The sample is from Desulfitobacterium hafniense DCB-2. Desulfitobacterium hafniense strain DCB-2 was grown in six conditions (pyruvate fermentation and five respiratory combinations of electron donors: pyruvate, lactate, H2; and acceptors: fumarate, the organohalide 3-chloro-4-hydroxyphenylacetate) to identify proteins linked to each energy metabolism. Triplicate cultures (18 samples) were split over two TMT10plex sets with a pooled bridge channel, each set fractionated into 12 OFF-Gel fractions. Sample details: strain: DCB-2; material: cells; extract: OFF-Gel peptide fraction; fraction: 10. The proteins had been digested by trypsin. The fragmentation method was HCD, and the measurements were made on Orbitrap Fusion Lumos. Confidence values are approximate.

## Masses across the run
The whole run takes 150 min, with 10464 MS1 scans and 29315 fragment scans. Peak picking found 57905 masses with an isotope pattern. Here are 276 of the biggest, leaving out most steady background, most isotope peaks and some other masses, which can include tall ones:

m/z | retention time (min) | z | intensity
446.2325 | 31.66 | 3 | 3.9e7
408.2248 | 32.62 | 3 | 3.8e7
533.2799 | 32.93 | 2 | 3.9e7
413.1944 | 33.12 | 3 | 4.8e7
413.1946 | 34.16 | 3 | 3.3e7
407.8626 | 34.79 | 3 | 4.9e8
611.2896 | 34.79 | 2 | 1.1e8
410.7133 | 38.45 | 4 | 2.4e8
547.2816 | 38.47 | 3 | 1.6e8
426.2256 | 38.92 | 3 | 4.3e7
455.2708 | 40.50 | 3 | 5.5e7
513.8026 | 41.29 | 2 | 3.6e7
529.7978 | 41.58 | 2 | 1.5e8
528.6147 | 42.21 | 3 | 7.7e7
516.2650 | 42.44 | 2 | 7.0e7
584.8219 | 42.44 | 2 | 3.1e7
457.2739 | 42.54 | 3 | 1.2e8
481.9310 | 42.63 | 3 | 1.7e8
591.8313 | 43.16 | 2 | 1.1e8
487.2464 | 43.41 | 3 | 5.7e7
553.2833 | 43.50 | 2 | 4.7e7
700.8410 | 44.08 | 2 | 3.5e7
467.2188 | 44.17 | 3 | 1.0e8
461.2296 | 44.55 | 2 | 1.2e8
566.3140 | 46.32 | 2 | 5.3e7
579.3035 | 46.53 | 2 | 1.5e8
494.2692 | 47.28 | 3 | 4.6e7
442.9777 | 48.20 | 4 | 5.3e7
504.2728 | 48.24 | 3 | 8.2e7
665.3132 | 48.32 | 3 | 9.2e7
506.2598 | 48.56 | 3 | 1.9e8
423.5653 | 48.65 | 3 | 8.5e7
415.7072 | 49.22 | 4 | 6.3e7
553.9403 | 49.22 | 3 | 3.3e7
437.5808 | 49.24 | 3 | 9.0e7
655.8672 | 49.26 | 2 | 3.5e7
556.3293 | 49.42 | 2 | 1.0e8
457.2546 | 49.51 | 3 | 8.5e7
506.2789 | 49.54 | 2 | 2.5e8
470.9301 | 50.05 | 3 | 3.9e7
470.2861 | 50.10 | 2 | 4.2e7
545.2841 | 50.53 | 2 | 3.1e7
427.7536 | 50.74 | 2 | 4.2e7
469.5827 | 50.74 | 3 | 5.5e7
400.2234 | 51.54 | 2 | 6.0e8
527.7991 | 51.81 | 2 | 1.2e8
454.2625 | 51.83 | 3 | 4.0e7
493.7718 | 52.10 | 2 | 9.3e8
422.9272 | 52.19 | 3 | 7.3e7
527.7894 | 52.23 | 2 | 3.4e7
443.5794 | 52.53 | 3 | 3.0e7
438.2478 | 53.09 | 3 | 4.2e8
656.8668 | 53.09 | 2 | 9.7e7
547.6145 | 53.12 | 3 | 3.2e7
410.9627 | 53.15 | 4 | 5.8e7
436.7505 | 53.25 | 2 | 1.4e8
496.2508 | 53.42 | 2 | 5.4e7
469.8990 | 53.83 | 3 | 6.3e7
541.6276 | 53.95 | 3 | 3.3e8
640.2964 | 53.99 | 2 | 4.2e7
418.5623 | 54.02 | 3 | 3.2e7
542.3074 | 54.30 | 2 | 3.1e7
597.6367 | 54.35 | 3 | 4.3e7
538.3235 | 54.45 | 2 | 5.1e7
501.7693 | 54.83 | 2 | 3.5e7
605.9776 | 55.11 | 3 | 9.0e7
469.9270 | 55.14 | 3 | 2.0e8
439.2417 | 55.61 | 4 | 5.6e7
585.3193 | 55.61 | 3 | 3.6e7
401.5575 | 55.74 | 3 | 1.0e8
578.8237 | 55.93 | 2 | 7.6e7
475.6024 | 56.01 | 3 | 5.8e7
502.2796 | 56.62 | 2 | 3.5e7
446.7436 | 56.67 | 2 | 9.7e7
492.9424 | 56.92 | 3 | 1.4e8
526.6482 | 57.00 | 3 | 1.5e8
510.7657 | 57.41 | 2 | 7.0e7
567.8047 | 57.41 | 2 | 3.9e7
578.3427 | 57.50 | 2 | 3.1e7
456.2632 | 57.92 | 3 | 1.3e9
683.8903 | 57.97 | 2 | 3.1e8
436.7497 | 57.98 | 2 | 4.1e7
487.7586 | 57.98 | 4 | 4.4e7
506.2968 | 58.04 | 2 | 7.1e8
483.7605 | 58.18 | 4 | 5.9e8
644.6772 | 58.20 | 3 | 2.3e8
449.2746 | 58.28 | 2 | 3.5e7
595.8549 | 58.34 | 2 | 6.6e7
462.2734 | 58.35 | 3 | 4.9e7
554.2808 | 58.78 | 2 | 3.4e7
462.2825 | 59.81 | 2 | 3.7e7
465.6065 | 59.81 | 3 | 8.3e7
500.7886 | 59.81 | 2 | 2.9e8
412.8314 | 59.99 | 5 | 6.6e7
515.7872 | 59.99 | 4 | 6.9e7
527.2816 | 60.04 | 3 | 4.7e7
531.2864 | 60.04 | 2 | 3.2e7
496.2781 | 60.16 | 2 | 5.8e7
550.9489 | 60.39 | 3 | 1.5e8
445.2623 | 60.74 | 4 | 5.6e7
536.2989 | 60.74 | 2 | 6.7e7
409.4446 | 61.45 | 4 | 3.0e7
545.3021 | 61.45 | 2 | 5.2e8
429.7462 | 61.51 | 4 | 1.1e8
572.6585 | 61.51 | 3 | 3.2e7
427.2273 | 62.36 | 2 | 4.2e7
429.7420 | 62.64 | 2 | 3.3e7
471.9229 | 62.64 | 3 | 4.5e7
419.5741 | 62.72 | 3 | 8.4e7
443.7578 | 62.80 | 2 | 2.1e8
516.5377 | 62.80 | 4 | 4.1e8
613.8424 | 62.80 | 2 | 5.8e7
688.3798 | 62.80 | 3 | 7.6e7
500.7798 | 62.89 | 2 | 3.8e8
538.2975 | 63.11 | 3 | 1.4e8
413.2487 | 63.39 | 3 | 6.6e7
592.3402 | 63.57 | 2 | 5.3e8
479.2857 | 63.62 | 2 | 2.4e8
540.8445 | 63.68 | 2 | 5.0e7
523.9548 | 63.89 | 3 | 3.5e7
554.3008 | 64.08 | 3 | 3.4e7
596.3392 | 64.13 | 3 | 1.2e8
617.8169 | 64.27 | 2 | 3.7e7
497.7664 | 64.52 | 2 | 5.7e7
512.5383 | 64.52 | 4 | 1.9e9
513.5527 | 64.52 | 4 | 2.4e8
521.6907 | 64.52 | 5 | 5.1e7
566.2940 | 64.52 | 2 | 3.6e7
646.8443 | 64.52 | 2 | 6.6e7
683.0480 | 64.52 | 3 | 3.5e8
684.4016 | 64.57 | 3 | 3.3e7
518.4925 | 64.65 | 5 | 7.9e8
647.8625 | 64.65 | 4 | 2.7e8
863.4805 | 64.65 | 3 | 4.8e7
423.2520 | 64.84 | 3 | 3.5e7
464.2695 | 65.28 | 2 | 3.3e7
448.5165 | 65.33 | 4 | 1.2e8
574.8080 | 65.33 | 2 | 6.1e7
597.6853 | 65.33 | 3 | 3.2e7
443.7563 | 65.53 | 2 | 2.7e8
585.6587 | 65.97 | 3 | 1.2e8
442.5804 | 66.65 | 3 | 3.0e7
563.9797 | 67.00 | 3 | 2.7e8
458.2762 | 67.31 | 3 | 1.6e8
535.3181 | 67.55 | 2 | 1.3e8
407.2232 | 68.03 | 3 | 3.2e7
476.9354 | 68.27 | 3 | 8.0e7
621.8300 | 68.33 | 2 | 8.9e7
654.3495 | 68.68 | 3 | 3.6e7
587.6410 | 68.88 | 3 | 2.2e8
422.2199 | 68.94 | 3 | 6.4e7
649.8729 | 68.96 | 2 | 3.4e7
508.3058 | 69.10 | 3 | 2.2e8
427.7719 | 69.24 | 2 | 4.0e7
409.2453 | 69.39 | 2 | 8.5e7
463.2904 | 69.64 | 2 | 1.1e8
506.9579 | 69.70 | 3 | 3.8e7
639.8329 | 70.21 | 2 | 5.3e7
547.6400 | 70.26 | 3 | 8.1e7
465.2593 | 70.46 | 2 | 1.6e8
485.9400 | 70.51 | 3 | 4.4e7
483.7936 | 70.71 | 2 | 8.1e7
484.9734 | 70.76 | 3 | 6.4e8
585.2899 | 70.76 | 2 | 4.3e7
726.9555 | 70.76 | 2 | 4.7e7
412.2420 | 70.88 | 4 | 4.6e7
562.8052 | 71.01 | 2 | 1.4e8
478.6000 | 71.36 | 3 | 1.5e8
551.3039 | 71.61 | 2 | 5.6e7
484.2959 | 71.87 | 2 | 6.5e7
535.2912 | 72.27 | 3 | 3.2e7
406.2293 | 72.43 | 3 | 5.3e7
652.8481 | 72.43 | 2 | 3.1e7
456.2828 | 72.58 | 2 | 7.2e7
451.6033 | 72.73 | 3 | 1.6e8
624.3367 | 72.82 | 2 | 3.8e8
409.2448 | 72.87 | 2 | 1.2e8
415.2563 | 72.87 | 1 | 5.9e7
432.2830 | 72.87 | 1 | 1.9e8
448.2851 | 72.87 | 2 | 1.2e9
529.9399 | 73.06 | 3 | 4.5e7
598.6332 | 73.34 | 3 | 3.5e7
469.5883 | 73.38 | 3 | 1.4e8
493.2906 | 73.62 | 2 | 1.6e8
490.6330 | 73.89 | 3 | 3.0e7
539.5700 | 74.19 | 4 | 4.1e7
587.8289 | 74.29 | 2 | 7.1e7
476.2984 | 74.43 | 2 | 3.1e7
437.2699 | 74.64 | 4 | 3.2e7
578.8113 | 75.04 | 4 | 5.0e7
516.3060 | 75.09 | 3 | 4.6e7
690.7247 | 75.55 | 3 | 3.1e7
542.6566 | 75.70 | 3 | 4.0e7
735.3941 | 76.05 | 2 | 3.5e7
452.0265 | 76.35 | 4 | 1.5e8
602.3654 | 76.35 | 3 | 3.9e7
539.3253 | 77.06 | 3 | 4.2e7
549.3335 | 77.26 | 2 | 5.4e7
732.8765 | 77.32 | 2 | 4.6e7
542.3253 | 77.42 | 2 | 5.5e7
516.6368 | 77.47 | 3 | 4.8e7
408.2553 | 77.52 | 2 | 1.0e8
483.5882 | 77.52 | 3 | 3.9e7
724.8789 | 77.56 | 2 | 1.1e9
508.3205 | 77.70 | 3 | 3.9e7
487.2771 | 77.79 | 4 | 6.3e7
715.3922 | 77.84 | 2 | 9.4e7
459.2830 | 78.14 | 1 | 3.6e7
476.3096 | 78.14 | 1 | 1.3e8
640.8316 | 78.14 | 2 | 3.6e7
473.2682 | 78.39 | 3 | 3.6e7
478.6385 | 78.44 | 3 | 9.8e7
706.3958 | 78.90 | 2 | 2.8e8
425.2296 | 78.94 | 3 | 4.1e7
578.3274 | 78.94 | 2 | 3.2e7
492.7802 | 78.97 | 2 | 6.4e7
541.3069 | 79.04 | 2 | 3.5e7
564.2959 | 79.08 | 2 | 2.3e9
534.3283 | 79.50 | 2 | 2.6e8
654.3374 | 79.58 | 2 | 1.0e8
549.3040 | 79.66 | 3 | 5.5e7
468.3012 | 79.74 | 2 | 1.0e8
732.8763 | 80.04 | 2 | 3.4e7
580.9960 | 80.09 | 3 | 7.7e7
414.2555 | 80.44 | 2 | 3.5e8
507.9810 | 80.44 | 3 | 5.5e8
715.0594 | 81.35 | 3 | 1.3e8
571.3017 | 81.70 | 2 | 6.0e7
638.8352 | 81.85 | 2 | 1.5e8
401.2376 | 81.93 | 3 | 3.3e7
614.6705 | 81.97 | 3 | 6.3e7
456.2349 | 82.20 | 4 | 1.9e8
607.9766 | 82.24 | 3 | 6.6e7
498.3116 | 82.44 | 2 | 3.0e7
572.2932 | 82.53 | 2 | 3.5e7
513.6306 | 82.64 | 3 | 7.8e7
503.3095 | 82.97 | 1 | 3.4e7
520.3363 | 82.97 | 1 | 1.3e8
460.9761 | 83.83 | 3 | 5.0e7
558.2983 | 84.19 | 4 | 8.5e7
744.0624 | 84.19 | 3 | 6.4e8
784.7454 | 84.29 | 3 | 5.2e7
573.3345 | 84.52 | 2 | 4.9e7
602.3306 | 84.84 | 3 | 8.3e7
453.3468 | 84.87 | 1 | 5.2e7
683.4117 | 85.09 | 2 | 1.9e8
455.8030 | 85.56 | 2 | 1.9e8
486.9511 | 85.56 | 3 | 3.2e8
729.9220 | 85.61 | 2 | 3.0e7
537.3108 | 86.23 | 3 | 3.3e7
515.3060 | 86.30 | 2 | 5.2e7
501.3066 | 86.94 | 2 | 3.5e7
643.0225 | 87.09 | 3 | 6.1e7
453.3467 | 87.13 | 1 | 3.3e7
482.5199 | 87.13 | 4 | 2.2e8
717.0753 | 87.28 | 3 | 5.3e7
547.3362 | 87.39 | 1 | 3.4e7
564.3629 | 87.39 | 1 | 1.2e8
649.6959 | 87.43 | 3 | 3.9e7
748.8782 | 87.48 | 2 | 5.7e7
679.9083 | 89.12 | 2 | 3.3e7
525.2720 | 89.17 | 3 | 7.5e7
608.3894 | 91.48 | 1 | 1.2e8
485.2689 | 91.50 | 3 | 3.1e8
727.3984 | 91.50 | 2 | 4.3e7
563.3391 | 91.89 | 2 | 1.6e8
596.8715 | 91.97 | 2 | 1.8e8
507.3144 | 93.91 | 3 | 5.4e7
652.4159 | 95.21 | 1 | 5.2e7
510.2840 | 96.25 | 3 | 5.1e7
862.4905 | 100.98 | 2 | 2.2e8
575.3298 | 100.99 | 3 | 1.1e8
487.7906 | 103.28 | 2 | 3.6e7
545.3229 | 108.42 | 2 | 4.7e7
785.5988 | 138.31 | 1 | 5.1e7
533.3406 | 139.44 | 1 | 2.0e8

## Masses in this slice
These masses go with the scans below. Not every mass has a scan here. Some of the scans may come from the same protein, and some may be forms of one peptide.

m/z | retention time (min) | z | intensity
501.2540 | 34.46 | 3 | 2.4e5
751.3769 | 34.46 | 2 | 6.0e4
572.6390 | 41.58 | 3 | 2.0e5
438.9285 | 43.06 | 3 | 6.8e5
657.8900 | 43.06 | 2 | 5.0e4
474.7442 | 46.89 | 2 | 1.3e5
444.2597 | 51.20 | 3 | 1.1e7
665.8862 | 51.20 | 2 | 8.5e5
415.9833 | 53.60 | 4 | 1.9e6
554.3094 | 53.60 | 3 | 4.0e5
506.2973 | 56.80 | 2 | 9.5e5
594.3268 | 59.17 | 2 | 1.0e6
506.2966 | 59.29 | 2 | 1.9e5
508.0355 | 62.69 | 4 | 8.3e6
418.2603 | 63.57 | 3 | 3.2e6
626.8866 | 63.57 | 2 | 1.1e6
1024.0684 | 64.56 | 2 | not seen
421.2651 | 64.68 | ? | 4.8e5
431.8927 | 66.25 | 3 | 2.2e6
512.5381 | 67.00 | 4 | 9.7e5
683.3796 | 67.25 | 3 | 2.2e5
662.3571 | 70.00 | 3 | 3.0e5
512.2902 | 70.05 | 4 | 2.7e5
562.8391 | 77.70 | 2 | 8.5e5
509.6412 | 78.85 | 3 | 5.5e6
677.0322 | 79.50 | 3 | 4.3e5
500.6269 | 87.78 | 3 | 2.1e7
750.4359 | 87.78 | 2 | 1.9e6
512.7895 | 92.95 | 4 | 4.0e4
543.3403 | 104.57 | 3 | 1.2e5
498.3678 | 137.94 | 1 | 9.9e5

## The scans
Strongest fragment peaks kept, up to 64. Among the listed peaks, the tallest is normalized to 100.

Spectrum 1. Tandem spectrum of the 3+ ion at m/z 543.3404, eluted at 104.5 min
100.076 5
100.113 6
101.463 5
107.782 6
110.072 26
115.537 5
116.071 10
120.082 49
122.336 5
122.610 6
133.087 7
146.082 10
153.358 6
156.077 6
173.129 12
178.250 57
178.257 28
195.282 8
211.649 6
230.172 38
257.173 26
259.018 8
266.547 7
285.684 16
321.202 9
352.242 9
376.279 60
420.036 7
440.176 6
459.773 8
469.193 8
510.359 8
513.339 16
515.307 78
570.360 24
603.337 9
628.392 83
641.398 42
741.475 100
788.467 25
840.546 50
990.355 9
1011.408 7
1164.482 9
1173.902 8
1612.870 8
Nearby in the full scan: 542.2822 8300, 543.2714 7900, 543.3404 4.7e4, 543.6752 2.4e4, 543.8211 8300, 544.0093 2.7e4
Fragment annotation: 741.475 = b5 | 628.392 = b4 | 515.307 = b3 | 376.279 = y1 | 840.546 = b6 | 120.082 = F immonium | 641.398 = y4 | 230.172 = whole tag | 257.173 = y2^2 | 110.072 = H immonium | 788.467 = y5 | 570.360 = y3 | 513.339 = y2 | 285.684 = y3^2 | 321.202 = y4^2
Hits:
1) (+229.16)-GIDLLVFAGHK(+229.16): high
Protein: cysteine desulfurase (Dhaf_1038, B8FZM4)

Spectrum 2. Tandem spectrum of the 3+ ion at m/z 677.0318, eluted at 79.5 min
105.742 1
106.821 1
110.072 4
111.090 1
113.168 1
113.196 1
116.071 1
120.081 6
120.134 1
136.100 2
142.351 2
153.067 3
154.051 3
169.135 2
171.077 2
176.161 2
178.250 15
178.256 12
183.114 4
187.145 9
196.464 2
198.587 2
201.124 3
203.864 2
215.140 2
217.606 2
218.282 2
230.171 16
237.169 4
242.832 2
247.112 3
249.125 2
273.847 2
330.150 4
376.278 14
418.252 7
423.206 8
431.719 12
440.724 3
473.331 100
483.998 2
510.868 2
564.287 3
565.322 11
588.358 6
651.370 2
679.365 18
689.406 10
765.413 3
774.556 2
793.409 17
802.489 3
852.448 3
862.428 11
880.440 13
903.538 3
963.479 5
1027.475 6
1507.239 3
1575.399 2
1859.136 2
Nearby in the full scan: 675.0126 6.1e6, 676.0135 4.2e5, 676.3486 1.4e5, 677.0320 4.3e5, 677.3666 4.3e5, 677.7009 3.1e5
Fragment annotation: 473.331 = y2 | 679.365 = b4 | 793.409 = b5 | 230.171 = whole tag | 376.278 = y1 | 880.440 = b6 | 565.322 = b3 | 862.428 = b6-H2O | 689.406 = y4 | 187.145 = int TI-CO | 418.252 = b2 | 120.081 = F immonium | 588.358 = y3 | 1027.475 = b7 | 963.479 = b7-CH4SO | 183.114 = int VT-H2O | 237.169 = y2^2 | 201.124 = int VT | 765.413 = a5 | 802.489 = y5 | 852.448 = a6 | 247.112 = int M(+15.99)V | 903.538 = y6 | 215.140 = int TI | 249.125 = int TF | 651.370 = a4
Hits:
1) (+229.16)-STFNNSM(+15.99)VTITDPK(+229.16): high
Protein: Small ribosomal subunit protein uS11 (rpsK, B8G1Z2)

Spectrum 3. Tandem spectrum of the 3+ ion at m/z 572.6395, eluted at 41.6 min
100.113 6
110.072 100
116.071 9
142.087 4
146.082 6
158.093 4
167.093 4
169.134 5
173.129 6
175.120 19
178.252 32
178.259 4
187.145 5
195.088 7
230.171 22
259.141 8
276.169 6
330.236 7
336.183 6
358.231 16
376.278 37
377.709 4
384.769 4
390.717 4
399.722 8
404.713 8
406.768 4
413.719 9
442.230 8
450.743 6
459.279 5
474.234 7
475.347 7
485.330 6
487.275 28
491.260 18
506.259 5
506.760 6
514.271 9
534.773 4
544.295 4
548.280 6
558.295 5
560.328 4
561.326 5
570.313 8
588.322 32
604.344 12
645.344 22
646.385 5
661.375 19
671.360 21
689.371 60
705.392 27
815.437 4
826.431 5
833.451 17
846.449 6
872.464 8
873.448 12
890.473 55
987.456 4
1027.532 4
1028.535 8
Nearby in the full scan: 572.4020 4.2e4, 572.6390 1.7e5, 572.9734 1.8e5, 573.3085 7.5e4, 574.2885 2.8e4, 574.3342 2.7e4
Fragment annotation: 110.072 = H immonium | 689.371 = b4 | 890.473 = y8 | 588.322 = b3 | 487.275 = b2 | 705.392 = y6 | 230.171 = whole tag | 671.360 = b4-H2O | 175.120 = y1 | 661.375 = a4 | 491.260 = y4 | 833.451 = y7 | 358.231 = b1 | 604.344 = y5 | 873.448 = y8-NH3 | 514.271 = y9^2 | 413.719 = b5^2 | 404.713 = b5-H2O^2 | 259.141 = y2-NH3 | 872.464 = y8-H2O | 442.230 = b6^2 | 570.313 = b3-H2O | 474.234 = y4-NH3 | 195.088 = int HG | 330.236 = a1 | 276.169 = y2 | 826.431 = b5 | 459.279 = a2 | 506.259 = b7^2 | 158.093 = y1-NH3 | 560.328 = a3 | 1027.532 = y9 | 167.093 = int HG-CO | 815.437 = y7-H2O
Hits:
1) (+229.16)-QETTHGQTINTTR: high
Protein: Filaggrin-2 (FLG2, Q5D862, Homo sapiens), a common contaminant

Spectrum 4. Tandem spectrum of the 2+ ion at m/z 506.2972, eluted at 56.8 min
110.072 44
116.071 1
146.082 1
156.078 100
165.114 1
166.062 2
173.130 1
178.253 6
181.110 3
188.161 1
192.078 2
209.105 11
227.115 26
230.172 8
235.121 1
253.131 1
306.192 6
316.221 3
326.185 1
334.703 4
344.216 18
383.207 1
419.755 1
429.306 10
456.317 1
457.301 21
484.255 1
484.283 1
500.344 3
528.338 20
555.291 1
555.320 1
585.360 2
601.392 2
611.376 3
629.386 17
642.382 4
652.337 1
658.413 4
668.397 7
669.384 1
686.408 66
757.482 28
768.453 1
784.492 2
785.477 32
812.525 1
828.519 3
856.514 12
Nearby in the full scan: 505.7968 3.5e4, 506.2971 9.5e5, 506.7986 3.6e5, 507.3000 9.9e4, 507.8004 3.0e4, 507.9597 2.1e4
Fragment annotation: 156.078 = y1 | 686.408 = b5 | 110.072 = H immonium | 785.477 = b6 | 757.482 = a6 | 227.115 = y2 | 457.301 = b2 | 528.338 = b3 | 344.216 = b1 | 629.386 = b4 | 856.514 = b7 | 209.105 = y2-H2O | 429.306 = a2 | 230.172 = whole tag | 668.397 = b5-H2O | 658.413 = a5 | 611.376 = b4-H2O | 316.221 = a1 | 500.344 = a3 | 828.519 = a7 | 601.392 = a4 | 669.384 = b5-NH3 | 326.185 = y3 | 484.255 = y5 | 555.291 = y6 | 383.207 = y4 | 768.453 = b6-NH3
Hits:
1) (+229.16)-NIATGVAH: high
Protein: Small ribosomal subunit protein uS11 (rpsK, B8G1Z2)

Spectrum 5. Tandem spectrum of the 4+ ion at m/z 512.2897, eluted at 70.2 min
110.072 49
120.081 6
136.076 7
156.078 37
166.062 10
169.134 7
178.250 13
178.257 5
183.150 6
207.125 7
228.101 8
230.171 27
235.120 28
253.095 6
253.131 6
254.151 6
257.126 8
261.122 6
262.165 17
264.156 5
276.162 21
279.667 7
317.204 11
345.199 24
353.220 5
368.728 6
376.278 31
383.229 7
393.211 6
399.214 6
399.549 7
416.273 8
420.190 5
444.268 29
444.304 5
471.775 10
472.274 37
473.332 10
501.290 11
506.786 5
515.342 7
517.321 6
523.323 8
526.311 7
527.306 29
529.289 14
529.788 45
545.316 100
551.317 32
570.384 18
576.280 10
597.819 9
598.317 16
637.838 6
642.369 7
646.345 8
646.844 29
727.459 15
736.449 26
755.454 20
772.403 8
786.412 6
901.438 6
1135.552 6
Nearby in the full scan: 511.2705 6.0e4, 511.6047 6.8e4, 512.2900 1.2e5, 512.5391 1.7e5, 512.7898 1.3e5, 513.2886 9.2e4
Fragment annotation: 545.316 = b3 | 110.072 = H immonium | 472.274 = y6^2 | 376.278 = y1 | 444.268 = b2 | 527.306 = b3-H2O | 235.120 = int PH | 230.171 = whole tag | 345.199 = b1 | 755.454 = b5 | 570.384 = y3 | 727.459 = a5 | 529.289 = y7^2 | 317.204 = a1 | 473.332 = y2 | 597.819 = y8^2 | 416.273 = a2 | 646.345 = y9^2 | 207.125 = int PH-CO | 642.369 = b4 | 637.838 = y9-NH3^2 | 517.321 = a3
Hits:
1) (+229.16)-DVTPIPHNGC(+57.02)RPPK(+229.16): fairly high
Protein: Small ribosomal subunit protein uS11 (rpsK, B8G1Z2)

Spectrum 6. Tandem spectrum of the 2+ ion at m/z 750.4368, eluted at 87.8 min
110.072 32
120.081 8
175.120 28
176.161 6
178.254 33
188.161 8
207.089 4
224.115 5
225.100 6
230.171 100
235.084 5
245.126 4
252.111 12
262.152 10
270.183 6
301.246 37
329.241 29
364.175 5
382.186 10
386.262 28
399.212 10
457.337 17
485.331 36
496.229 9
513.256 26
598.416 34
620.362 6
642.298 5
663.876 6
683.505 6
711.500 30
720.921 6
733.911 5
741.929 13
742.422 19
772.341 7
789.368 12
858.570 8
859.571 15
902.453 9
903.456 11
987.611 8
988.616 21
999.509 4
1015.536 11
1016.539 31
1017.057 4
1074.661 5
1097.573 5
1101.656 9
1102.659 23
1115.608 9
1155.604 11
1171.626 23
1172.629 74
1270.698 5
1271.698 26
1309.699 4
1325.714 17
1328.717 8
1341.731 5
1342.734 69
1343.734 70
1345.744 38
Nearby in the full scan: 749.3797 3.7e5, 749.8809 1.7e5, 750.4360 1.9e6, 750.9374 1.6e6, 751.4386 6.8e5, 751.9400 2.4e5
Fragment annotation: 230.171 = whole tag | 301.246 = a1 | 485.331 = b3 | 598.416 = b4 | 110.072 = H immonium | 711.500 = b5 | 329.241 = b1 | 175.120 = y1 | 386.262 = b2 | 513.256 = y4 | 1171.626 = y10 | 457.337 = a3 | 252.111 = int NH | 789.368 = y6 | 1015.536 = y8 | 262.152 = y2 | 382.186 = y3-NH3 | 399.212 = y3 | 902.453 = y7 | 496.229 = y4-NH3 | 1101.656 = b8 | 858.570 = b6 | 120.081 = F immonium | 987.611 = b7 | 772.341 = y6-NH3 | 683.505 = a5 | 225.100 = int HS | 270.183 = int GVL | 224.115 = int NH-CO | 642.298 = y5 | 1097.573 = y9-NH3 | 207.089 = int HS-H2O | 245.126 = y2-NH3
Hits:
1) (+229.16)-VGVLIFENHSR: high
Protein: Transcriptional regulator (Dhaf_3585, B8FQR5)

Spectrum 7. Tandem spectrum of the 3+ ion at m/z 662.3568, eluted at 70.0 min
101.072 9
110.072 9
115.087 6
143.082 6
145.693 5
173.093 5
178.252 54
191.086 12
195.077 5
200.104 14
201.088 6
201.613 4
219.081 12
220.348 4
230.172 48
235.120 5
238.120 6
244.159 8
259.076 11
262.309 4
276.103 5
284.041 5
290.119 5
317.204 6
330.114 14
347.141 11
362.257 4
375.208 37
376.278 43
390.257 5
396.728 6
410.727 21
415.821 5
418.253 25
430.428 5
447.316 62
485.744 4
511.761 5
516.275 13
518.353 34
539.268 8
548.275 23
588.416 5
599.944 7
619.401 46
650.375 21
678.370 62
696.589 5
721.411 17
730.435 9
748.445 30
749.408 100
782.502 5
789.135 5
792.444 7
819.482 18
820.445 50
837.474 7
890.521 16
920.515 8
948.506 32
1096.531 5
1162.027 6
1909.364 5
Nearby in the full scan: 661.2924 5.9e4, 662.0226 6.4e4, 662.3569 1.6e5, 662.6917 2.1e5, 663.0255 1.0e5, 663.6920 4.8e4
Fragment annotation: 749.408 = b5 | 678.370 = b4 | 447.316 = y2 | 820.445 = b6 | 230.172 = whole tag | 619.401 = y4 | 376.278 = y1 | 518.353 = y3 | 948.506 = b7 | 748.445 = y5 | 418.253 = b2 | 650.375 = a4 | 819.482 = y6 | 721.411 = a5 | 890.521 = y7 | 200.104 = int AQ | 219.081 = int M(+15.99)A | 191.086 = int M(+15.99)A-CO | 347.141 = int AQM(+15.99) | 101.072 = Q immonium | 730.435 = y5-H2O | 920.515 = a7 | 317.204 = b1 | 201.088 = int AE | 143.082 = int AA | 115.087 = int AA-CO | 173.093 = int TA | 390.257 = a2 | 290.119 = int M(+15.99)AA | 276.103 = int QM(+15.99)
Hits:
1) (+229.16)-STPYAAQM(+15.99)AAETAAK(+229.16): high
Protein: Small ribosomal subunit protein uS11 (rpsK, B8G1Z2)

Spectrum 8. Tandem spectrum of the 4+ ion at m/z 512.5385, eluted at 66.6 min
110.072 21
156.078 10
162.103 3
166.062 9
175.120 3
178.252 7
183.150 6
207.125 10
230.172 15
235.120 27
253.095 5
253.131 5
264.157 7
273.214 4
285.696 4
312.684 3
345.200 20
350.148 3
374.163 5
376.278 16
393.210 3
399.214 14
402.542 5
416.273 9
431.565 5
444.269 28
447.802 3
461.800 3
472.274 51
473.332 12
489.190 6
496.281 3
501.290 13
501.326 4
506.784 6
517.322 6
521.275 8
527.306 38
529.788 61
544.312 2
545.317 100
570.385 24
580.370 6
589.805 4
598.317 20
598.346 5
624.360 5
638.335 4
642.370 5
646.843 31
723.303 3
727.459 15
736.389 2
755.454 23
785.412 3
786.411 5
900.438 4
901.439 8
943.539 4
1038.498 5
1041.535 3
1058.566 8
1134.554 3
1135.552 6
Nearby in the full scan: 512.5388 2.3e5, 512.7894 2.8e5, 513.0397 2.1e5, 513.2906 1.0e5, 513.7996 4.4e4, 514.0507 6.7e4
Compared with scan 5, the neutral mass is about 1.00 Da heavier. Recurring here: scan 5's b2, b3, b4, b5, y1, y2, y3 and y6^2. Moved by the same mass, divided by the ion's charge: scan 5's y7^2 to 529.788, y8^2 to 598.317, y9^2 to 646.843.
Fragment annotation: 545.317 = b3 | 529.788 = y7^2 | 472.274 = y6^2 | 527.306 = b3-H2O | 646.843 = y9^2 | 444.269 = b2 | 235.120 = int PH | 570.385 = y3 | 755.454 = b5 | 110.072 = H immonium | 345.200 = b1 | 598.317 = y8^2 | 376.278 = y1 | 727.459 = a5 | 230.172 = whole tag | 399.214 = y8^3 | 473.332 = y2 | 207.125 = int PH-CO | 416.273 = a2 | 521.275 = y7-NH3^2 | 1058.566 = y7 | 517.322 = a3 | 489.190 = int N(+0.98)GC(+57.02)R | 624.360 = b4-H2O | 374.163 = int GC(+57.02)R | 253.095 = int HN(+0.98) | 642.370 = b4 | 431.565 = y9^3 | 638.335 = y9-NH3^2 | 589.805 = y8-NH3^2 | 943.539 = y6 | 285.696 = y3^2 | 1041.535 = y7-NH3 | 723.303 = int PHN(+0.98)GC(+57.02)R | 350.148 = int PHN(+0.98)
Hits:
1) (+229.16)-DVTPIPHN(+0.98)GC(+57.02)RPPK(+229.16): high
Protein: Small ribosomal subunit protein uS11 (rpsK, B8G1Z2)

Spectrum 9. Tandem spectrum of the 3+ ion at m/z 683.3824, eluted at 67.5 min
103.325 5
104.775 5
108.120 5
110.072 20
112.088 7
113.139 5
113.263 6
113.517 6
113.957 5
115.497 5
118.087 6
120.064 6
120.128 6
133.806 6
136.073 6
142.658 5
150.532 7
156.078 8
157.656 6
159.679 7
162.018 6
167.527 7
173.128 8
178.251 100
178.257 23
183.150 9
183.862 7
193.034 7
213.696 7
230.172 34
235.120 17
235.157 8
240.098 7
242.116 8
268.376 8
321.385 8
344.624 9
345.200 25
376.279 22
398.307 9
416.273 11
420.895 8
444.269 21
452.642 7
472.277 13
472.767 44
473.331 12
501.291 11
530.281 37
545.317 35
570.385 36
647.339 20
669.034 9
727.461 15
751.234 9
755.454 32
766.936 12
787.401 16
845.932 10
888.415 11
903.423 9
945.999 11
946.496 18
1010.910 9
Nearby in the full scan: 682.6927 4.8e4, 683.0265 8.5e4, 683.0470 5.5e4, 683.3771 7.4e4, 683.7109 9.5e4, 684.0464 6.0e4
Fragment annotation: 570.385 = y3 | 545.317 = b3 | 230.172 = whole tag | 755.454 = b5 | 345.200 = b1 | 376.279 = y1 | 444.269 = b2 | 110.072 = H immonium | 727.461 = a5 | 472.277 = y6^2 | 473.331 = y2 | 416.273 = a2 | 112.088 = R-NH3 immonium
Hits:
1) (+229.16)-DVTPIPHN(+0.98)GC(+57.02)RPPK(+229.16) at M+1: fairly high
Protein: Small ribosomal subunit protein uS11 (rpsK, B8G1Z2)

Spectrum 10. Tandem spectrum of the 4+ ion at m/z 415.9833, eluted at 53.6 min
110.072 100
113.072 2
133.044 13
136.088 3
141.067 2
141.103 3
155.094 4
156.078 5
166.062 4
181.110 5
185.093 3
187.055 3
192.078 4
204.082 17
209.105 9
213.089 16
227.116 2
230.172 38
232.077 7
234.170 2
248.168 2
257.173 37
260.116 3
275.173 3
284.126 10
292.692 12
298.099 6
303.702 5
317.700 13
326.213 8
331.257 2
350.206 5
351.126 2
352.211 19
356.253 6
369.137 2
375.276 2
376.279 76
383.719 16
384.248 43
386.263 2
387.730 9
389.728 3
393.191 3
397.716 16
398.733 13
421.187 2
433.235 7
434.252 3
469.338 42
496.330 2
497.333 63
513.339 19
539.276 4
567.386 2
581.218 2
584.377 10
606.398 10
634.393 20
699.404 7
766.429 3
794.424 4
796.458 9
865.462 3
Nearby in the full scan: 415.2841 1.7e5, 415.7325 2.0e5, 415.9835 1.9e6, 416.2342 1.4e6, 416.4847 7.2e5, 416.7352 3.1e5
Fragment annotation: 110.072 = H immonium | 376.279 = y1 | 497.333 = b3 | 384.248 = b2 | 469.338 = a3 | 230.172 = whole tag | 257.173 = y2^2 | 634.393 = b4 | 513.339 = y2 | 204.082 = int C(+57.02)A-CO | 397.716 = b5^2 | 213.089 = int PD | 398.733 = y5^2 | 317.700 = b4^2 | 133.044 = C(cam) immonium | 292.692 = y3^2 | 606.398 = a4 | 284.126 = int APD | 584.377 = y3 | 796.458 = y5 | 209.105 = int AH | 433.235 = b6^2 | 699.404 = y4 | 232.077 = int C(+57.02)A | 298.099 = int HC(+57.02) | 356.253 = a2 | 181.110 = int AH-CO | 350.206 = y4^2 | 539.276 = b8^2 | 794.424 = b5 | 185.093 = int PD-CO | 434.252 = y6^2 | 766.429 = a5 | 865.462 = b6 | 389.728 = y5-H2O^2 | 369.137 = int HC(+57.02)A | 421.187 = int PDAH
Hits:
1) (+229.16)-PGLHC(+57.02)APDAHK(+229.16): high
Protein: cysteine desulfurase (Dhaf_1038, B8FZM4)

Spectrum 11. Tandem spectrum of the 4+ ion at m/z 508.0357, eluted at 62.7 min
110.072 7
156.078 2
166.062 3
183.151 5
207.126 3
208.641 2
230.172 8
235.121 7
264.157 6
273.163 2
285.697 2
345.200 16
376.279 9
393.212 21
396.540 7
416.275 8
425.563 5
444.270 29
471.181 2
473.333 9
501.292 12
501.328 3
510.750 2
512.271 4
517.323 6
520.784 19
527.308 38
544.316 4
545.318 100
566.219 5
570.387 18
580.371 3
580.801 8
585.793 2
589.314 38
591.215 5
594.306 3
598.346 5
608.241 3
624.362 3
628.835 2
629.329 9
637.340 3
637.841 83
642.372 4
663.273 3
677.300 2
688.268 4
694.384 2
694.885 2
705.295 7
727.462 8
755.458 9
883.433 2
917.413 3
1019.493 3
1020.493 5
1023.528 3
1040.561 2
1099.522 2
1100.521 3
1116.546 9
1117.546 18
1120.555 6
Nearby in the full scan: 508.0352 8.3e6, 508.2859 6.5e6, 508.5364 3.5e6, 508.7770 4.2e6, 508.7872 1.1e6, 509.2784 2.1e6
Compared with scan 5, the neutral mass is about 17.02 Da lighter. Shared peaks include that scan's b1, b2, b3, b4, b5, y1, y2 and y3. Shifted by that mass, divided by the ion's charge: that scan's y7^2 to 520.784, y8^2 to 589.314, y9^2 to 637.841.
Fragment annotation: 545.318 = b3 | 637.841 = y9^2 | 589.314 = y8^2 | 527.308 = b3-H2O | 444.270 = b2 | 393.212 = y8^3 | 520.784 = y7^2 | 570.387 = y3 | 345.200 = b1 | 376.279 = y1 | 629.329 = y9-NH3^2 | 473.333 = y2 | 755.458 = b5 | 230.172 = whole tag | 416.275 = a2 | 580.801 = y8-NH3^2 | 727.462 = a5 | 705.295 = int PHN(-17.03)GC(+57.02)R | 110.072 = H immonium | 235.121 = int PH | 517.323 = a3 | 425.563 = y9^3 | 642.372 = b4 | 512.271 = y7-NH3^2 | 624.362 = b4-H2O | 1023.528 = y7-NH3 | 207.126 = int PH-CO | 1040.561 = y7 | 471.181 = int N(-17.03)GC(+57.02)R | 285.697 = y3^2 | 694.885 = y10^2 13C | 694.384 = y10^2
Hits:
1) (+229.16)-DVTPIPHN(-17.03)GC(+57.02)RPPK(+229.16): medium
Protein: Small ribosomal subunit protein uS11 (rpsK, B8G1Z2), if the peptide is right

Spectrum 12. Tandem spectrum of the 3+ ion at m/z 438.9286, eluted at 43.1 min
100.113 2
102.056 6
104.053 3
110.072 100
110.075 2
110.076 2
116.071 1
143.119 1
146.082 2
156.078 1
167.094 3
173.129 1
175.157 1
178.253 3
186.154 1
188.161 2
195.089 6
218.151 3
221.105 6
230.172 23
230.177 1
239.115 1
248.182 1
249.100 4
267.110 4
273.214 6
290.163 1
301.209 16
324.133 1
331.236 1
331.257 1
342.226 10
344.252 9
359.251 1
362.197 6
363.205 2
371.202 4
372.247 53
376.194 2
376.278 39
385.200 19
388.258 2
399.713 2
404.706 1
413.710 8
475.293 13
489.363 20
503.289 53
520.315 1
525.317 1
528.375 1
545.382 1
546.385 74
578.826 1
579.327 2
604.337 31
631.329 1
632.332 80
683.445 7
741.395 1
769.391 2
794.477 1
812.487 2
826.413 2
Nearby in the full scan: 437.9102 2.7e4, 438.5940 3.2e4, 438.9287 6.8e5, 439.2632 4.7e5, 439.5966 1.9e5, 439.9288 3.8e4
Fragment annotation: 110.072 = H immonium | 632.332 = b4 | 546.385 = y3 | 503.289 = b3 | 372.247 = b2 | 376.278 = y1 | 604.337 = a4 | 230.172 = whole tag | 489.363 = y2 | 385.200 = b5^2 | 301.209 = b1 | 475.293 = a3 | 342.226 = y4^2 | 344.252 = a2 | 413.710 = b6^2 | 683.445 = y4 | 273.214 = a1 | 195.089 = int HG | 102.056 = E immonium | 249.100 = int EH-H2O | 267.110 = int EH | 104.053 = M immonium | 167.094 = int HG-CO | 376.194 = b5-H2O^2 | 826.413 = b6 | 812.487 = y5 | 769.391 = b5 | 359.251 = y1-NH3 | 794.477 = y5-H2O | 239.115 = int EH-CO | 741.395 = a5 | 324.133 = int EHG | 404.706 = b6-H2O^2 | 528.375 = y3-H2O
Hits:
1) (+229.16)-AAMEHGLK(+229.16): high
Protein: Small ribosomal subunit protein uS11 (rpsK, B8G1Z2)

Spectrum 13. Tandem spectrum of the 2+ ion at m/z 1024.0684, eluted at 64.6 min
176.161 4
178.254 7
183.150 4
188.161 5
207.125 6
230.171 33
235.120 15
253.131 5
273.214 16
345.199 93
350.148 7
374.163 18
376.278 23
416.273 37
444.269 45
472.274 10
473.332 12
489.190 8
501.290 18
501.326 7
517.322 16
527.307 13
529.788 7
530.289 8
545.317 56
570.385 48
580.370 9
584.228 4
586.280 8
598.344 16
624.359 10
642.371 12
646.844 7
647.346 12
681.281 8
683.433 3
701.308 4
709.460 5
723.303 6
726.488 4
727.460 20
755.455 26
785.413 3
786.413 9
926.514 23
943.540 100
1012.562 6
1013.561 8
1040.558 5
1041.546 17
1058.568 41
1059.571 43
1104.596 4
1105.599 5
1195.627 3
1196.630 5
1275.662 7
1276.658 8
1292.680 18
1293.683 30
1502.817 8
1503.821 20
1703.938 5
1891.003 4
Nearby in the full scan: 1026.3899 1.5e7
Same neutral mass as scan 8, at another charge, but 2 min earlier. Shared peaks include that scan's b5, y1, y2, y3, y6, y7, y7^2 and y9^2.
Fragment annotation: 943.540 = y6 | 345.199 = b1 | 545.317 = b3 | 570.385 = y3 | 444.269 = b2 | 1059.571 = y7 13C | 1058.568 = y7 | 416.273 = a2 | 230.171 = whole tag | 755.455 = b5 | 376.278 = y1 | 926.514 = y6-NH3 | 727.460 = a5 | 374.163 = int GC(+57.02)R | 1292.680 = y9 | 1041.546 = y7-NH3 | 517.322 = a3 | 235.120 = int PH | 527.307 = b3-H2O | 473.332 = y2 | 642.371 = b4 | 624.359 = b4-H2O | 530.289 = y7^2 13C | 489.190 = int N(+0.98)GC(+57.02)R | 1276.658 = y9-NH3 13C | 1502.817 = y11 | 646.844 = y9^2 | 1275.662 = y9-NH3 | 529.788 = y7^2 | 350.148 = int PHN(+0.98) | 207.125 = int PH-CO | 723.303 = int PHN(+0.98)GC(+57.02)R | 1105.599 = b8 13C | 709.460 = y4-NH3 | 1196.630 = y8 13C | 1104.596 = b8 | 726.488 = y4 | 1195.627 = y8
Hits:
1) (+229.16)-DVTPIPHN(+0.98)GC(+57.02)RPPK(+229.16): high
Protein: Small ribosomal subunit protein uS11 (rpsK, B8G1Z2)

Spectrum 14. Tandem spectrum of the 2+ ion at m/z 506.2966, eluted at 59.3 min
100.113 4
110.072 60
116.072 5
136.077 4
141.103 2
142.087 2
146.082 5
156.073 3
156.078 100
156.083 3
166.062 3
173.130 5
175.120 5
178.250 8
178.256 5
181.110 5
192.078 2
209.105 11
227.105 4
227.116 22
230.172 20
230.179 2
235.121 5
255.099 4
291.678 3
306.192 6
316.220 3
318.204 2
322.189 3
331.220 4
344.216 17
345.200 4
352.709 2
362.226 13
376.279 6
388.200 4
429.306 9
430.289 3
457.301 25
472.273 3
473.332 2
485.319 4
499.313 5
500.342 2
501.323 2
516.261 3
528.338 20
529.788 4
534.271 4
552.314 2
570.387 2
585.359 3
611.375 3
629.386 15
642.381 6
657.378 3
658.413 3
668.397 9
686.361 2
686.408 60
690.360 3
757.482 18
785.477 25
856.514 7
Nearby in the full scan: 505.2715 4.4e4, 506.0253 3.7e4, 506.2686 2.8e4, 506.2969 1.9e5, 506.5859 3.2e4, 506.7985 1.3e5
Same precursor as scan 4, but 2 min later. Shared peaks include that scan's b2, b3, b4, b5, b6, b7, y1 and y2.
Fragment annotation: 156.078 = y1 | 686.408 = b5 | 110.072 = H immonium | 457.301 = b2 | 785.477 = b6 | 227.116 = y2 | 528.338 = b3 | 230.172 = whole tag | 757.482 = a6 | 344.216 = b1 | 629.386 = b4 | 209.105 = y2-H2O | 668.397 = b5-H2O | 429.306 = a2 | 856.514 = b7 | 658.413 = a5 | 316.220 = a1 | 611.375 = b4-H2O | 500.342 = a3
Hits:
1) (+229.16)-NIATGVAH: high
Protein: Small ribosomal subunit protein uS11 (rpsK, B8G1Z2)

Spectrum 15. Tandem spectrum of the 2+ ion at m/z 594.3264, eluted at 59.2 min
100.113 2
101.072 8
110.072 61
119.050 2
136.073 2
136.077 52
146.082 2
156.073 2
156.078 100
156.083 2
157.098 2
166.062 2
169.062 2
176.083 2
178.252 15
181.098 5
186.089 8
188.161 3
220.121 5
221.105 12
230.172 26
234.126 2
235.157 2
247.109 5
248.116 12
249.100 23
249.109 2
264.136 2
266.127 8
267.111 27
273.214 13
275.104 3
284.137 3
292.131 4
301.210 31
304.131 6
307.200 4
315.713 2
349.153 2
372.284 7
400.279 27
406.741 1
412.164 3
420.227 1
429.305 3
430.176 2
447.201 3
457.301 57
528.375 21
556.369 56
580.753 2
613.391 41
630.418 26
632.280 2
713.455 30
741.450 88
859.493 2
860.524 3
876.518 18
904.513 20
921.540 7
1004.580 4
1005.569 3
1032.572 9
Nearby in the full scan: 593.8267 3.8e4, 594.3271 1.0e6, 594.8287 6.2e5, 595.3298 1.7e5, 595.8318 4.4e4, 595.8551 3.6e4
Fragment annotation: 156.078 = y1 | 741.450 = b6 | 110.072 = H immonium | 457.301 = b3 | 556.369 = b4 | 136.077 = Y immonium | 613.391 = b5 | 301.210 = b1 | 713.455 = a6 | 267.111 = y2-NH3 | 400.279 = b2 | 230.172 = whole tag | 528.375 = a4 | 904.513 = b7 | 876.518 = a7 | 273.214 = a1 | 1032.572 = b8 | 266.127 = y2-H2O | 101.072 = Q immonium | 186.089 = int GQ | 372.284 = a2 | 1004.580 = a8 | 292.131 = int QY | 284.137 = y2 | 429.305 = a3 | 447.201 = y3 | 264.136 = int QY-CO | 430.176 = y3-NH3 | 632.280 = y5 | 157.098 = int VG | 349.153 = int GQY
Hits:
1) (+229.16)-AVGVGQYQH: high
Protein: RNA binding S1 domain protein (Dhaf_1388, B8G2C6)

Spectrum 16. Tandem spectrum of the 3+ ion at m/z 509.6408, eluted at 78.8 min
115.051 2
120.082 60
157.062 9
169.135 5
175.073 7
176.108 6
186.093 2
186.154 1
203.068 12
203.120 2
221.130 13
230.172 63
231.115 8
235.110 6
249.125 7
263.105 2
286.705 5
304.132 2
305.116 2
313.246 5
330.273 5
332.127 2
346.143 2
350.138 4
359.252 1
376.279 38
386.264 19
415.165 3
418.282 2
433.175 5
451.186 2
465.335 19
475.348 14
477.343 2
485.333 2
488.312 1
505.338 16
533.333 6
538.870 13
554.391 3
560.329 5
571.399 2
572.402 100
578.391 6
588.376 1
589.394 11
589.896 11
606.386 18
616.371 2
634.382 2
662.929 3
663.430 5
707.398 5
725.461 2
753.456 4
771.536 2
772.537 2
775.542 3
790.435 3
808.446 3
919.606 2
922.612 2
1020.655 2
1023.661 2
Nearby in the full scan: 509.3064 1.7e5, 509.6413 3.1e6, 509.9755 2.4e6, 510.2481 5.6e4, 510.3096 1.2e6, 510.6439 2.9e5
Fragment annotation: none
Hits: not identified

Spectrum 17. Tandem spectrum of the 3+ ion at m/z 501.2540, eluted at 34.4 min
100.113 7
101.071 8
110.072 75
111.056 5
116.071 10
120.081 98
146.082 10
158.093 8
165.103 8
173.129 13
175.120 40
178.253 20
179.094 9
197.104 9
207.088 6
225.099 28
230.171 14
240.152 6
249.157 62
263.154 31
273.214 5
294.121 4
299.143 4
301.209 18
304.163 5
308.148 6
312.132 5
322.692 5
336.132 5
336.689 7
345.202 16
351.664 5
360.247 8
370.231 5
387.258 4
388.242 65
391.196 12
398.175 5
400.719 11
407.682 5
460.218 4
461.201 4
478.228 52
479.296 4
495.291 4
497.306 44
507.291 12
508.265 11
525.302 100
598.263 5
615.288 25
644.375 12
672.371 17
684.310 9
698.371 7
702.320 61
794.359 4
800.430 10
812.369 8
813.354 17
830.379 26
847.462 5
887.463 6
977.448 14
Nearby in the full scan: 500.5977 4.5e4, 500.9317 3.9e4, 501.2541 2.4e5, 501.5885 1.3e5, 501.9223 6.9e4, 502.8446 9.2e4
Fragment annotation: 525.302 = b3 | 120.081 = F immonium | 110.072 = H immonium | 388.242 = b2 | 702.320 = y6 | 478.228 = y4 | 497.306 = a3 | 175.120 = y1 | 263.154 = b3^2 | 225.099 = int SH | 830.379 = y7 | 615.288 = y5 | 301.209 = b1 | 813.354 = y7-NH3 | 672.371 = b4 | 230.171 = whole tag | 977.448 = y8 | 644.375 = a4 | 507.291 = b3-H2O | 391.196 = y3 | 400.719 = b5^2 | 800.430 = b5 | 684.310 = y6-H2O | 197.104 = int SH-CO | 812.369 = y7-H2O | 158.093 = y1-NH3 | 101.071 = Q immonium | 360.247 = a2 | 336.689 = b4^2 | 308.148 = y5^2 | 887.463 = b6 | 207.088 = int SH-H2O | 312.132 = int SHS | 370.231 = b2-H2O | 304.163 = y2 | 351.664 = y6^2 | 598.263 = y5-NH3 | 273.214 = a1 | 299.143 = y5-H2O^2 | 294.121 = int SHS-H2O | 461.201 = y4-NH3 | 460.218 = y4-H2O
Hits:
1) (+229.16)-ASHFQSHSSER: high
Protein: Filaggrin-2 (FLG2, Q5D862, Homo sapiens), a common contaminant

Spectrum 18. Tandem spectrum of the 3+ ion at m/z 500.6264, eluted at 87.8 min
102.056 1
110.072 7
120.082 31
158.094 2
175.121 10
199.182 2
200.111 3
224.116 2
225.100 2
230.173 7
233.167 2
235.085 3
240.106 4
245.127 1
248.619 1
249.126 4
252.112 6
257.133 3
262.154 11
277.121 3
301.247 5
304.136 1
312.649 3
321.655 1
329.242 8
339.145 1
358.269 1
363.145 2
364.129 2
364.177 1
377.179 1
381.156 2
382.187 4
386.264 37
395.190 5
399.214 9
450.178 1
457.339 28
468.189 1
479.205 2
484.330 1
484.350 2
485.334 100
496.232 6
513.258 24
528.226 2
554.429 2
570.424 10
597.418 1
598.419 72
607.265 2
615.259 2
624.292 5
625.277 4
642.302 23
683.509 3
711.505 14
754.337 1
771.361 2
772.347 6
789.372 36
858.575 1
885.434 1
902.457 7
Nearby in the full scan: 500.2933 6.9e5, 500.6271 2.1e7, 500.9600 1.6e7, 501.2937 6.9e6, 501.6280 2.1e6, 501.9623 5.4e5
Same neutral mass as scan 6, in a different charge state and at about the same time. Recurring here: that scan's b6, y1, y2, y3, y4, y5, y6 and y7.
Fragment annotation: 485.334 = b3 | 598.419 = b4 | 386.264 = b2 | 789.372 = y6 | 120.082 = F immonium | 457.339 = a3 | 513.258 = y4 | 642.302 = y5 | 711.505 = b5 | 262.154 = y2 | 175.121 = y1 | 570.424 = a4 | 399.214 = y3 | 329.242 = b1 | 902.457 = y7 | 110.072 = H immonium | 230.173 = whole tag | 496.232 = y4-NH3 | 772.347 = y6-NH3 | 252.112 = int NH | 624.292 = y5-H2O | 395.190 = y6^2 | 301.247 = a1 | 382.187 = y3-NH3 | 249.126 = int FE-CO | 625.277 = y5-NH3 | 277.121 = int FE | 683.509 = a5 | 200.111 = y3^2 | 257.133 = y4^2 | 312.649 = y5-H2O^2 | 225.100 = int HS | 224.116 = int NH-CO | 381.156 = int ENH | 771.361 = y6-H2O | 363.145 = int ENH-H2O | 528.226 = int FENH | 158.094 = y1-NH3 | 248.619 = y4-NH3^2 | 245.127 = y2-NH3 | 858.575 = b6 | 339.145 = int NHS | 885.434 = y7-NH3 | 321.655 = y5^2 | 102.056 = E immonium | 468.189 = int ENHS | 358.269 = a2
Hits:
1) (+229.16)-VGVLIFENHSR: high
Protein: Transcriptional regulator (Dhaf_3585, B8FQR5)

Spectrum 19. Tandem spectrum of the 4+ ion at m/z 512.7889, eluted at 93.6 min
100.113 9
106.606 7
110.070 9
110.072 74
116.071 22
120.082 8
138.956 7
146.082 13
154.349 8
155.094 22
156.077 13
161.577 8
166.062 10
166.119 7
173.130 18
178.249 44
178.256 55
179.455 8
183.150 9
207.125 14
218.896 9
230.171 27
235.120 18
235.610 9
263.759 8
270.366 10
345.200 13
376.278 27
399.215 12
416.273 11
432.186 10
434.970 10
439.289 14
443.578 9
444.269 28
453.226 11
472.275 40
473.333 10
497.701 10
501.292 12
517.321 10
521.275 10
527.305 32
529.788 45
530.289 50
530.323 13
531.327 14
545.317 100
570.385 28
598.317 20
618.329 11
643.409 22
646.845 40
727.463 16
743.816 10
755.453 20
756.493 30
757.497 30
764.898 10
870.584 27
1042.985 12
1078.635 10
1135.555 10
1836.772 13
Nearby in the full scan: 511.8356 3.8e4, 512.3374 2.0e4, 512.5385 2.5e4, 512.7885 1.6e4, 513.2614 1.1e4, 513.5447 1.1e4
Fragment annotation: 545.317 = b3 | 110.072 = H immonium | 530.289 = y7^2 13C | 529.788 = y7^2 | 646.845 = y9^2 | 472.275 = y6^2 | 527.305 = b3-H2O | 570.385 = y3 | 444.269 = b2 | 230.171 = whole tag | 376.278 = y1 | 598.317 = y8^2 | 755.453 = b5 | 235.120 = int PH | 727.463 = a5 | 207.125 = int PH-CO | 345.200 = b1 | 399.215 = y8^3 | 416.273 = a2 | 521.275 = y7-NH3^2 | 517.321 = a3 | 473.333 = y2
Hits:
1) (+229.16)-DVTPIPHN(+0.98)GC(+57.02)RPPK(+229.16) at M+1: fairly high
Protein: Small ribosomal subunit protein uS11 (rpsK, B8G1Z2)

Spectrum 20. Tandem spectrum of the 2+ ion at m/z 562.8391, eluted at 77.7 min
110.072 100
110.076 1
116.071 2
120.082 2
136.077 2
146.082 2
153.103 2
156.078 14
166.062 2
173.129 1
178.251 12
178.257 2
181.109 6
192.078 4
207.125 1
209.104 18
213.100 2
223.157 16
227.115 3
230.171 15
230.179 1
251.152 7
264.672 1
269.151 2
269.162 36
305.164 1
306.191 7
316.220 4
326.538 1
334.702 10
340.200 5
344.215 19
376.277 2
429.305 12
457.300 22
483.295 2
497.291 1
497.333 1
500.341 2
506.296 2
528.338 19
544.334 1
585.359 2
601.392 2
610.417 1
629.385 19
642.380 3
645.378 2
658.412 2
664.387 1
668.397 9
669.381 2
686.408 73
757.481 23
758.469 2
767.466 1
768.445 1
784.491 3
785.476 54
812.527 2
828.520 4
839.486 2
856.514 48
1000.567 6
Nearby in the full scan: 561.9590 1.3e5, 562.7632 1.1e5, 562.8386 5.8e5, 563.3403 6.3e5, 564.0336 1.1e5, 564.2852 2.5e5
Compared with scan 4, the neutral mass is about 113.08 Da heavier. Recurring here: scan 4's b1, b2, b3, b4, b5, b6 and b7. Shifted by that mass: scan 4's y1 to 269.162 (y2 here), y2 to 340.200 (y3 here).
Fragment annotation: 110.072 = H immonium | 686.408 = b5 | 785.476 = b6 | 856.514 = b7 | 269.162 = y2 | 757.481 = a6 | 457.300 = b2 | 528.338 = b3 | 344.215 = b1 | 629.385 = b4 | 209.104 = int AH | 230.171 = whole tag | 429.305 = a2 | 668.397 = b5-H2O | 251.152 = y2-H2O | 181.109 = int AH-CO | 340.200 = y3 | 316.220 = a1 | 828.520 = a7 | 500.341 = a3 | 839.486 = b7-NH3 | 601.392 = a4 | 658.412 = a5 | 669.381 = b5-NH3 | 767.466 = b6-H2O | 497.291 = b8^2 | 768.445 = b6-NH3
Hits:
1) (+229.16)-NIATGVAHI: high
Protein: Small ribosomal subunit protein uS11 (rpsK, B8G1Z2)

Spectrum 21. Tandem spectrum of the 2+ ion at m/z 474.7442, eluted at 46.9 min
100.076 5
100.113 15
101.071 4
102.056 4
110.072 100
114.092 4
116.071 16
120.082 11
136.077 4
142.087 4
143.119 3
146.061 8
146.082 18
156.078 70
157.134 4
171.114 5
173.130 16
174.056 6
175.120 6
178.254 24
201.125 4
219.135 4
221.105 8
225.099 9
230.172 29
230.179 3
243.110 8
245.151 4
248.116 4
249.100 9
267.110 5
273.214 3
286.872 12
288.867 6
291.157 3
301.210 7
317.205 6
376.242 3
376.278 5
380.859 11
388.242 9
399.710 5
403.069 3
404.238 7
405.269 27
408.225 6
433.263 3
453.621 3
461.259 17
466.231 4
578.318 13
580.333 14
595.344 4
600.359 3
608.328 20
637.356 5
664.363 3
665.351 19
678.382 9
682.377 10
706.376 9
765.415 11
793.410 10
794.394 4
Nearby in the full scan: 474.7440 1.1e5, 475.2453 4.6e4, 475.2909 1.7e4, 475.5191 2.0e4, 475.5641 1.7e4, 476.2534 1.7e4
Fragment annotation: 110.072 = H immonium | 156.078 = y1 | 230.172 = whole tag | 608.328 = b4 | 665.351 = b5 | 461.259 = b3 | 580.333 = a4 | 765.415 = a6 | 120.082 = F immonium | 793.410 = b6 | 404.238 = b2 | 317.205 = b1 | 637.356 = a5 | 267.110 = y2-NH3 | 101.071 = Q immonium | 466.231 = parent-NH3^2 | 376.242 = a2 | 433.263 = a3
Hits:
1) (+229.16)-SSGFGQH: fairly high
Protein: Filaggrin-2 (FLG2, Q5D862, Homo sapiens), a common contaminant

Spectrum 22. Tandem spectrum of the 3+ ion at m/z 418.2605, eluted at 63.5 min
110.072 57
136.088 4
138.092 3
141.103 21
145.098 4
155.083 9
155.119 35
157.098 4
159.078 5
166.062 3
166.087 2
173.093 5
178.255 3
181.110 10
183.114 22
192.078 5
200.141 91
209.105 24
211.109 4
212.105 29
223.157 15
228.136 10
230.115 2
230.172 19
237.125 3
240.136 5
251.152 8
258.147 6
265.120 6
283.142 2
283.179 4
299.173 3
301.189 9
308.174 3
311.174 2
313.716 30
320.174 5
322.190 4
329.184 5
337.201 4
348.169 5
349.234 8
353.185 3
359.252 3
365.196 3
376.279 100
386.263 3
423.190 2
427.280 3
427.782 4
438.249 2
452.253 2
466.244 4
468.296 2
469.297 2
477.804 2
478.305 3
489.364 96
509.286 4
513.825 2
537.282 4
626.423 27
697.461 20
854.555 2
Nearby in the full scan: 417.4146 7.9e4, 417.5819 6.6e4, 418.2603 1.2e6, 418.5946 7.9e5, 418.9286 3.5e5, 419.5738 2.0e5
Fragment annotation: 376.279 = y1 | 489.364 = y2 | 200.141 = a2 | 110.072 = H immonium | 313.716 = y3^2 | 212.105 = int ATG-H2O | 626.423 = y3 | 209.105 = int AH | 697.461 = y4 | 230.172 = whole tag | 223.157 = int HI-CO | 228.136 = b2 | 181.110 = int AH-CO | 155.083 = int AT-H2O | 349.234 = y4^2 | 251.152 = int HI | 258.147 = int TGV | 173.093 = int AT | 159.078 = int TG | 240.136 = int TGV-H2O | 329.184 = int ATGV | 211.109 = b2-NH3 | 145.098 = int AT-CO | 322.190 = int AHI | 157.098 = int GV | 427.280 = y6^2 | 365.196 = int GVAH | 308.174 = int VAH | 478.305 = y7^2 13C | 299.173 = b3 | 359.252 = y1-NH3 | 230.115 = int ATG | 477.804 = y7^2
Hits:
1) NIATGVAHIK(+229.16): high
Protein: Small ribosomal subunit protein uS11 (rpsK, B8G1Z2)

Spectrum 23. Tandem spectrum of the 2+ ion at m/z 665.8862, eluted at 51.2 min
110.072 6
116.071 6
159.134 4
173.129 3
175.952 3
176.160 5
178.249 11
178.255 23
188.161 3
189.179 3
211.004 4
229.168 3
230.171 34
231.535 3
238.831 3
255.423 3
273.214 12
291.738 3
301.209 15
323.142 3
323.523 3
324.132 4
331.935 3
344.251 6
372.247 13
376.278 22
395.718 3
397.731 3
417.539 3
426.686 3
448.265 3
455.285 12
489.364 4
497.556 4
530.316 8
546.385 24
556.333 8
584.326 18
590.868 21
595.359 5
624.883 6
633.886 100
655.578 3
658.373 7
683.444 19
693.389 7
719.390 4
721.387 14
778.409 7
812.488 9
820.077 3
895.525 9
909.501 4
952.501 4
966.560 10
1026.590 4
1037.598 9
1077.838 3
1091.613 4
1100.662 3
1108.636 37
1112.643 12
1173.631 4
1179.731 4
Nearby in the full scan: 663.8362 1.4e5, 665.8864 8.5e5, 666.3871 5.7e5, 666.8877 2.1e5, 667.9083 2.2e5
Relative to scan 12, this peptide measures about 15.99 Da heavier. Recurring here: scan 12's b1, b2, y1, y2, y3, y4 and y5.
Fragment annotation: 633.886 = parent-CH4SO^2 | 230.171 = whole tag | 546.385 = y3 | 376.278 = y1 | 683.444 = y4 | 584.326 = b4-CH4SO | 301.209 = b1 | 721.387 = b5-CH4SO | 372.247 = b2 | 273.214 = a1 | 455.285 = b3-CH4SO | 966.560 = y7-CH4SO | 812.488 = y5 | 895.525 = y6-CH4SO | 778.409 = b6-CH4SO | 344.251 = a2 | 110.072 = H immonium | 324.132 = int EHG | 489.364 = y2
Hits:
1) (+229.16)-AAM(+15.99)EHGLK(+229.16): high
Protein: Small ribosomal subunit protein uS11 (rpsK, B8G1Z2)

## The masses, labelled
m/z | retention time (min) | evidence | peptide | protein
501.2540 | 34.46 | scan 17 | (+229.16)-ASHFQSHSSER | FLG2 of Homo sapiens, a contaminant
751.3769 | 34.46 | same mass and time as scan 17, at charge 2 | (+229.16)-ASHFQSHSSER | FLG2 of Homo sapiens, a contaminant
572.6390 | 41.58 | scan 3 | (+229.16)-QETTHGQTINTTR | FLG2 of Homo sapiens, a contaminant
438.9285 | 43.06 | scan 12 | (+229.16)-AAMEHGLK(+229.16) | rpsK
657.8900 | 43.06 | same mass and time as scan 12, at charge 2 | (+229.16)-AAMEHGLK(+229.16) | rpsK
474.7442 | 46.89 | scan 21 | (+229.16)-SSGFGQH | FLG2 of Homo sapiens, a contaminant
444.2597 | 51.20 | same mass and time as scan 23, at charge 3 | (+229.16)-AAM(+15.99)EHGLK(+229.16) | rpsK
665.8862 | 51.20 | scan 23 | (+229.16)-AAM(+15.99)EHGLK(+229.16) | rpsK
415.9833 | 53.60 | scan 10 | (+229.16)-PGLHC(+57.02)APDAHK(+229.16) | cysteine desulfurase (B8FZM4)
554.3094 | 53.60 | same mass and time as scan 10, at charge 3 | (+229.16)-PGLHC(+57.02)APDAHK(+229.16) | cysteine desulfurase (B8FZM4)
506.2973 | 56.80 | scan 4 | (+229.16)-NIATGVAH | rpsK
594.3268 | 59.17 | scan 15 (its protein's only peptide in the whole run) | (+229.16)-AVGVGQYQH | RNA binding S1 domain protein (B8G2C6) (rests on one peptide)
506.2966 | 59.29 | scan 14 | (+229.16)-NIATGVAH | rpsK
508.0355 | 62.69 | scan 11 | (+229.16)-DVTPIPHN(-17.03)GC(+57.02)RPPK(+229.16) (uncertain) | rpsK, if the peptide is right
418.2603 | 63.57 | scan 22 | NIATGVAHIK(+229.16) | rpsK
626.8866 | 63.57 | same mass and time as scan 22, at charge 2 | NIATGVAHIK(+229.16) | rpsK
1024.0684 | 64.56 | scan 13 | (+229.16)-DVTPIPHN(+0.98)GC(+57.02)RPPK(+229.16) | rpsK
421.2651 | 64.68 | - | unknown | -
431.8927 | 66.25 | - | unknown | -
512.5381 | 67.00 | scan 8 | (+229.16)-DVTPIPHN(+0.98)GC(+57.02)RPPK(+229.16) | rpsK
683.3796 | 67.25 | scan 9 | (+229.16)-DVTPIPHN(+0.98)GC(+57.02)RPPK(+229.16) at M+1 | rpsK
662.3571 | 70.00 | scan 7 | (+229.16)-STPYAAQM(+15.99)AAETAAK(+229.16) | rpsK
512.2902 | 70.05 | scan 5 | (+229.16)-DVTPIPHNGC(+57.02)RPPK(+229.16) | rpsK
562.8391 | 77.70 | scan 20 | (+229.16)-NIATGVAHI | rpsK
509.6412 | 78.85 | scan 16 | unknown | -
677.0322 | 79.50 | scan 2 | (+229.16)-STFNNSM(+15.99)VTITDPK(+229.16) | rpsK
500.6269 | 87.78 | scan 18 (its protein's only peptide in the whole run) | (+229.16)-VGVLIFENHSR | Transcriptional regulator (B8FQR5) (rests on one peptide)
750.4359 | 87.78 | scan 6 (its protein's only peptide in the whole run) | (+229.16)-VGVLIFENHSR | Transcriptional regulator (B8FQR5) (rests on one peptide)
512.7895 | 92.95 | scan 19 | (+229.16)-DVTPIPHN(+0.98)GC(+57.02)RPPK(+229.16) at M+1 | rpsK
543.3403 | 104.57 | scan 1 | (+229.16)-GIDLLVFAGHK(+229.16) | cysteine desulfurase (B8FZM4)
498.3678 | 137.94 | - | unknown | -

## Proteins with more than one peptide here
- Scans 1 and 10: 2 peptides of cysteine desulfurase (Dhaf_1038, B8FZM4). These scans cover residues 189-199 and 333-343 of its 382 residues.
- Scans 2, 4, 5, 7, 8, 9, 12, 13, 14, 19, 20, 22 and 23: 7 peptides of Small ribosomal subunit protein uS11 (rpsK, B8G1Z2). These scans cover residues 15-38, 58-80 and 112-125 of its 129 residues. Scan 11 may belong here too.
- Scans 3, 17 and 21: 3 peptides of Filaggrin-2 (FLG2, Q5D862, Homo sapiens), a common contaminant. These scans cover residues 502-508, 1236-1248 and 2325-2335 of its 2391 residues.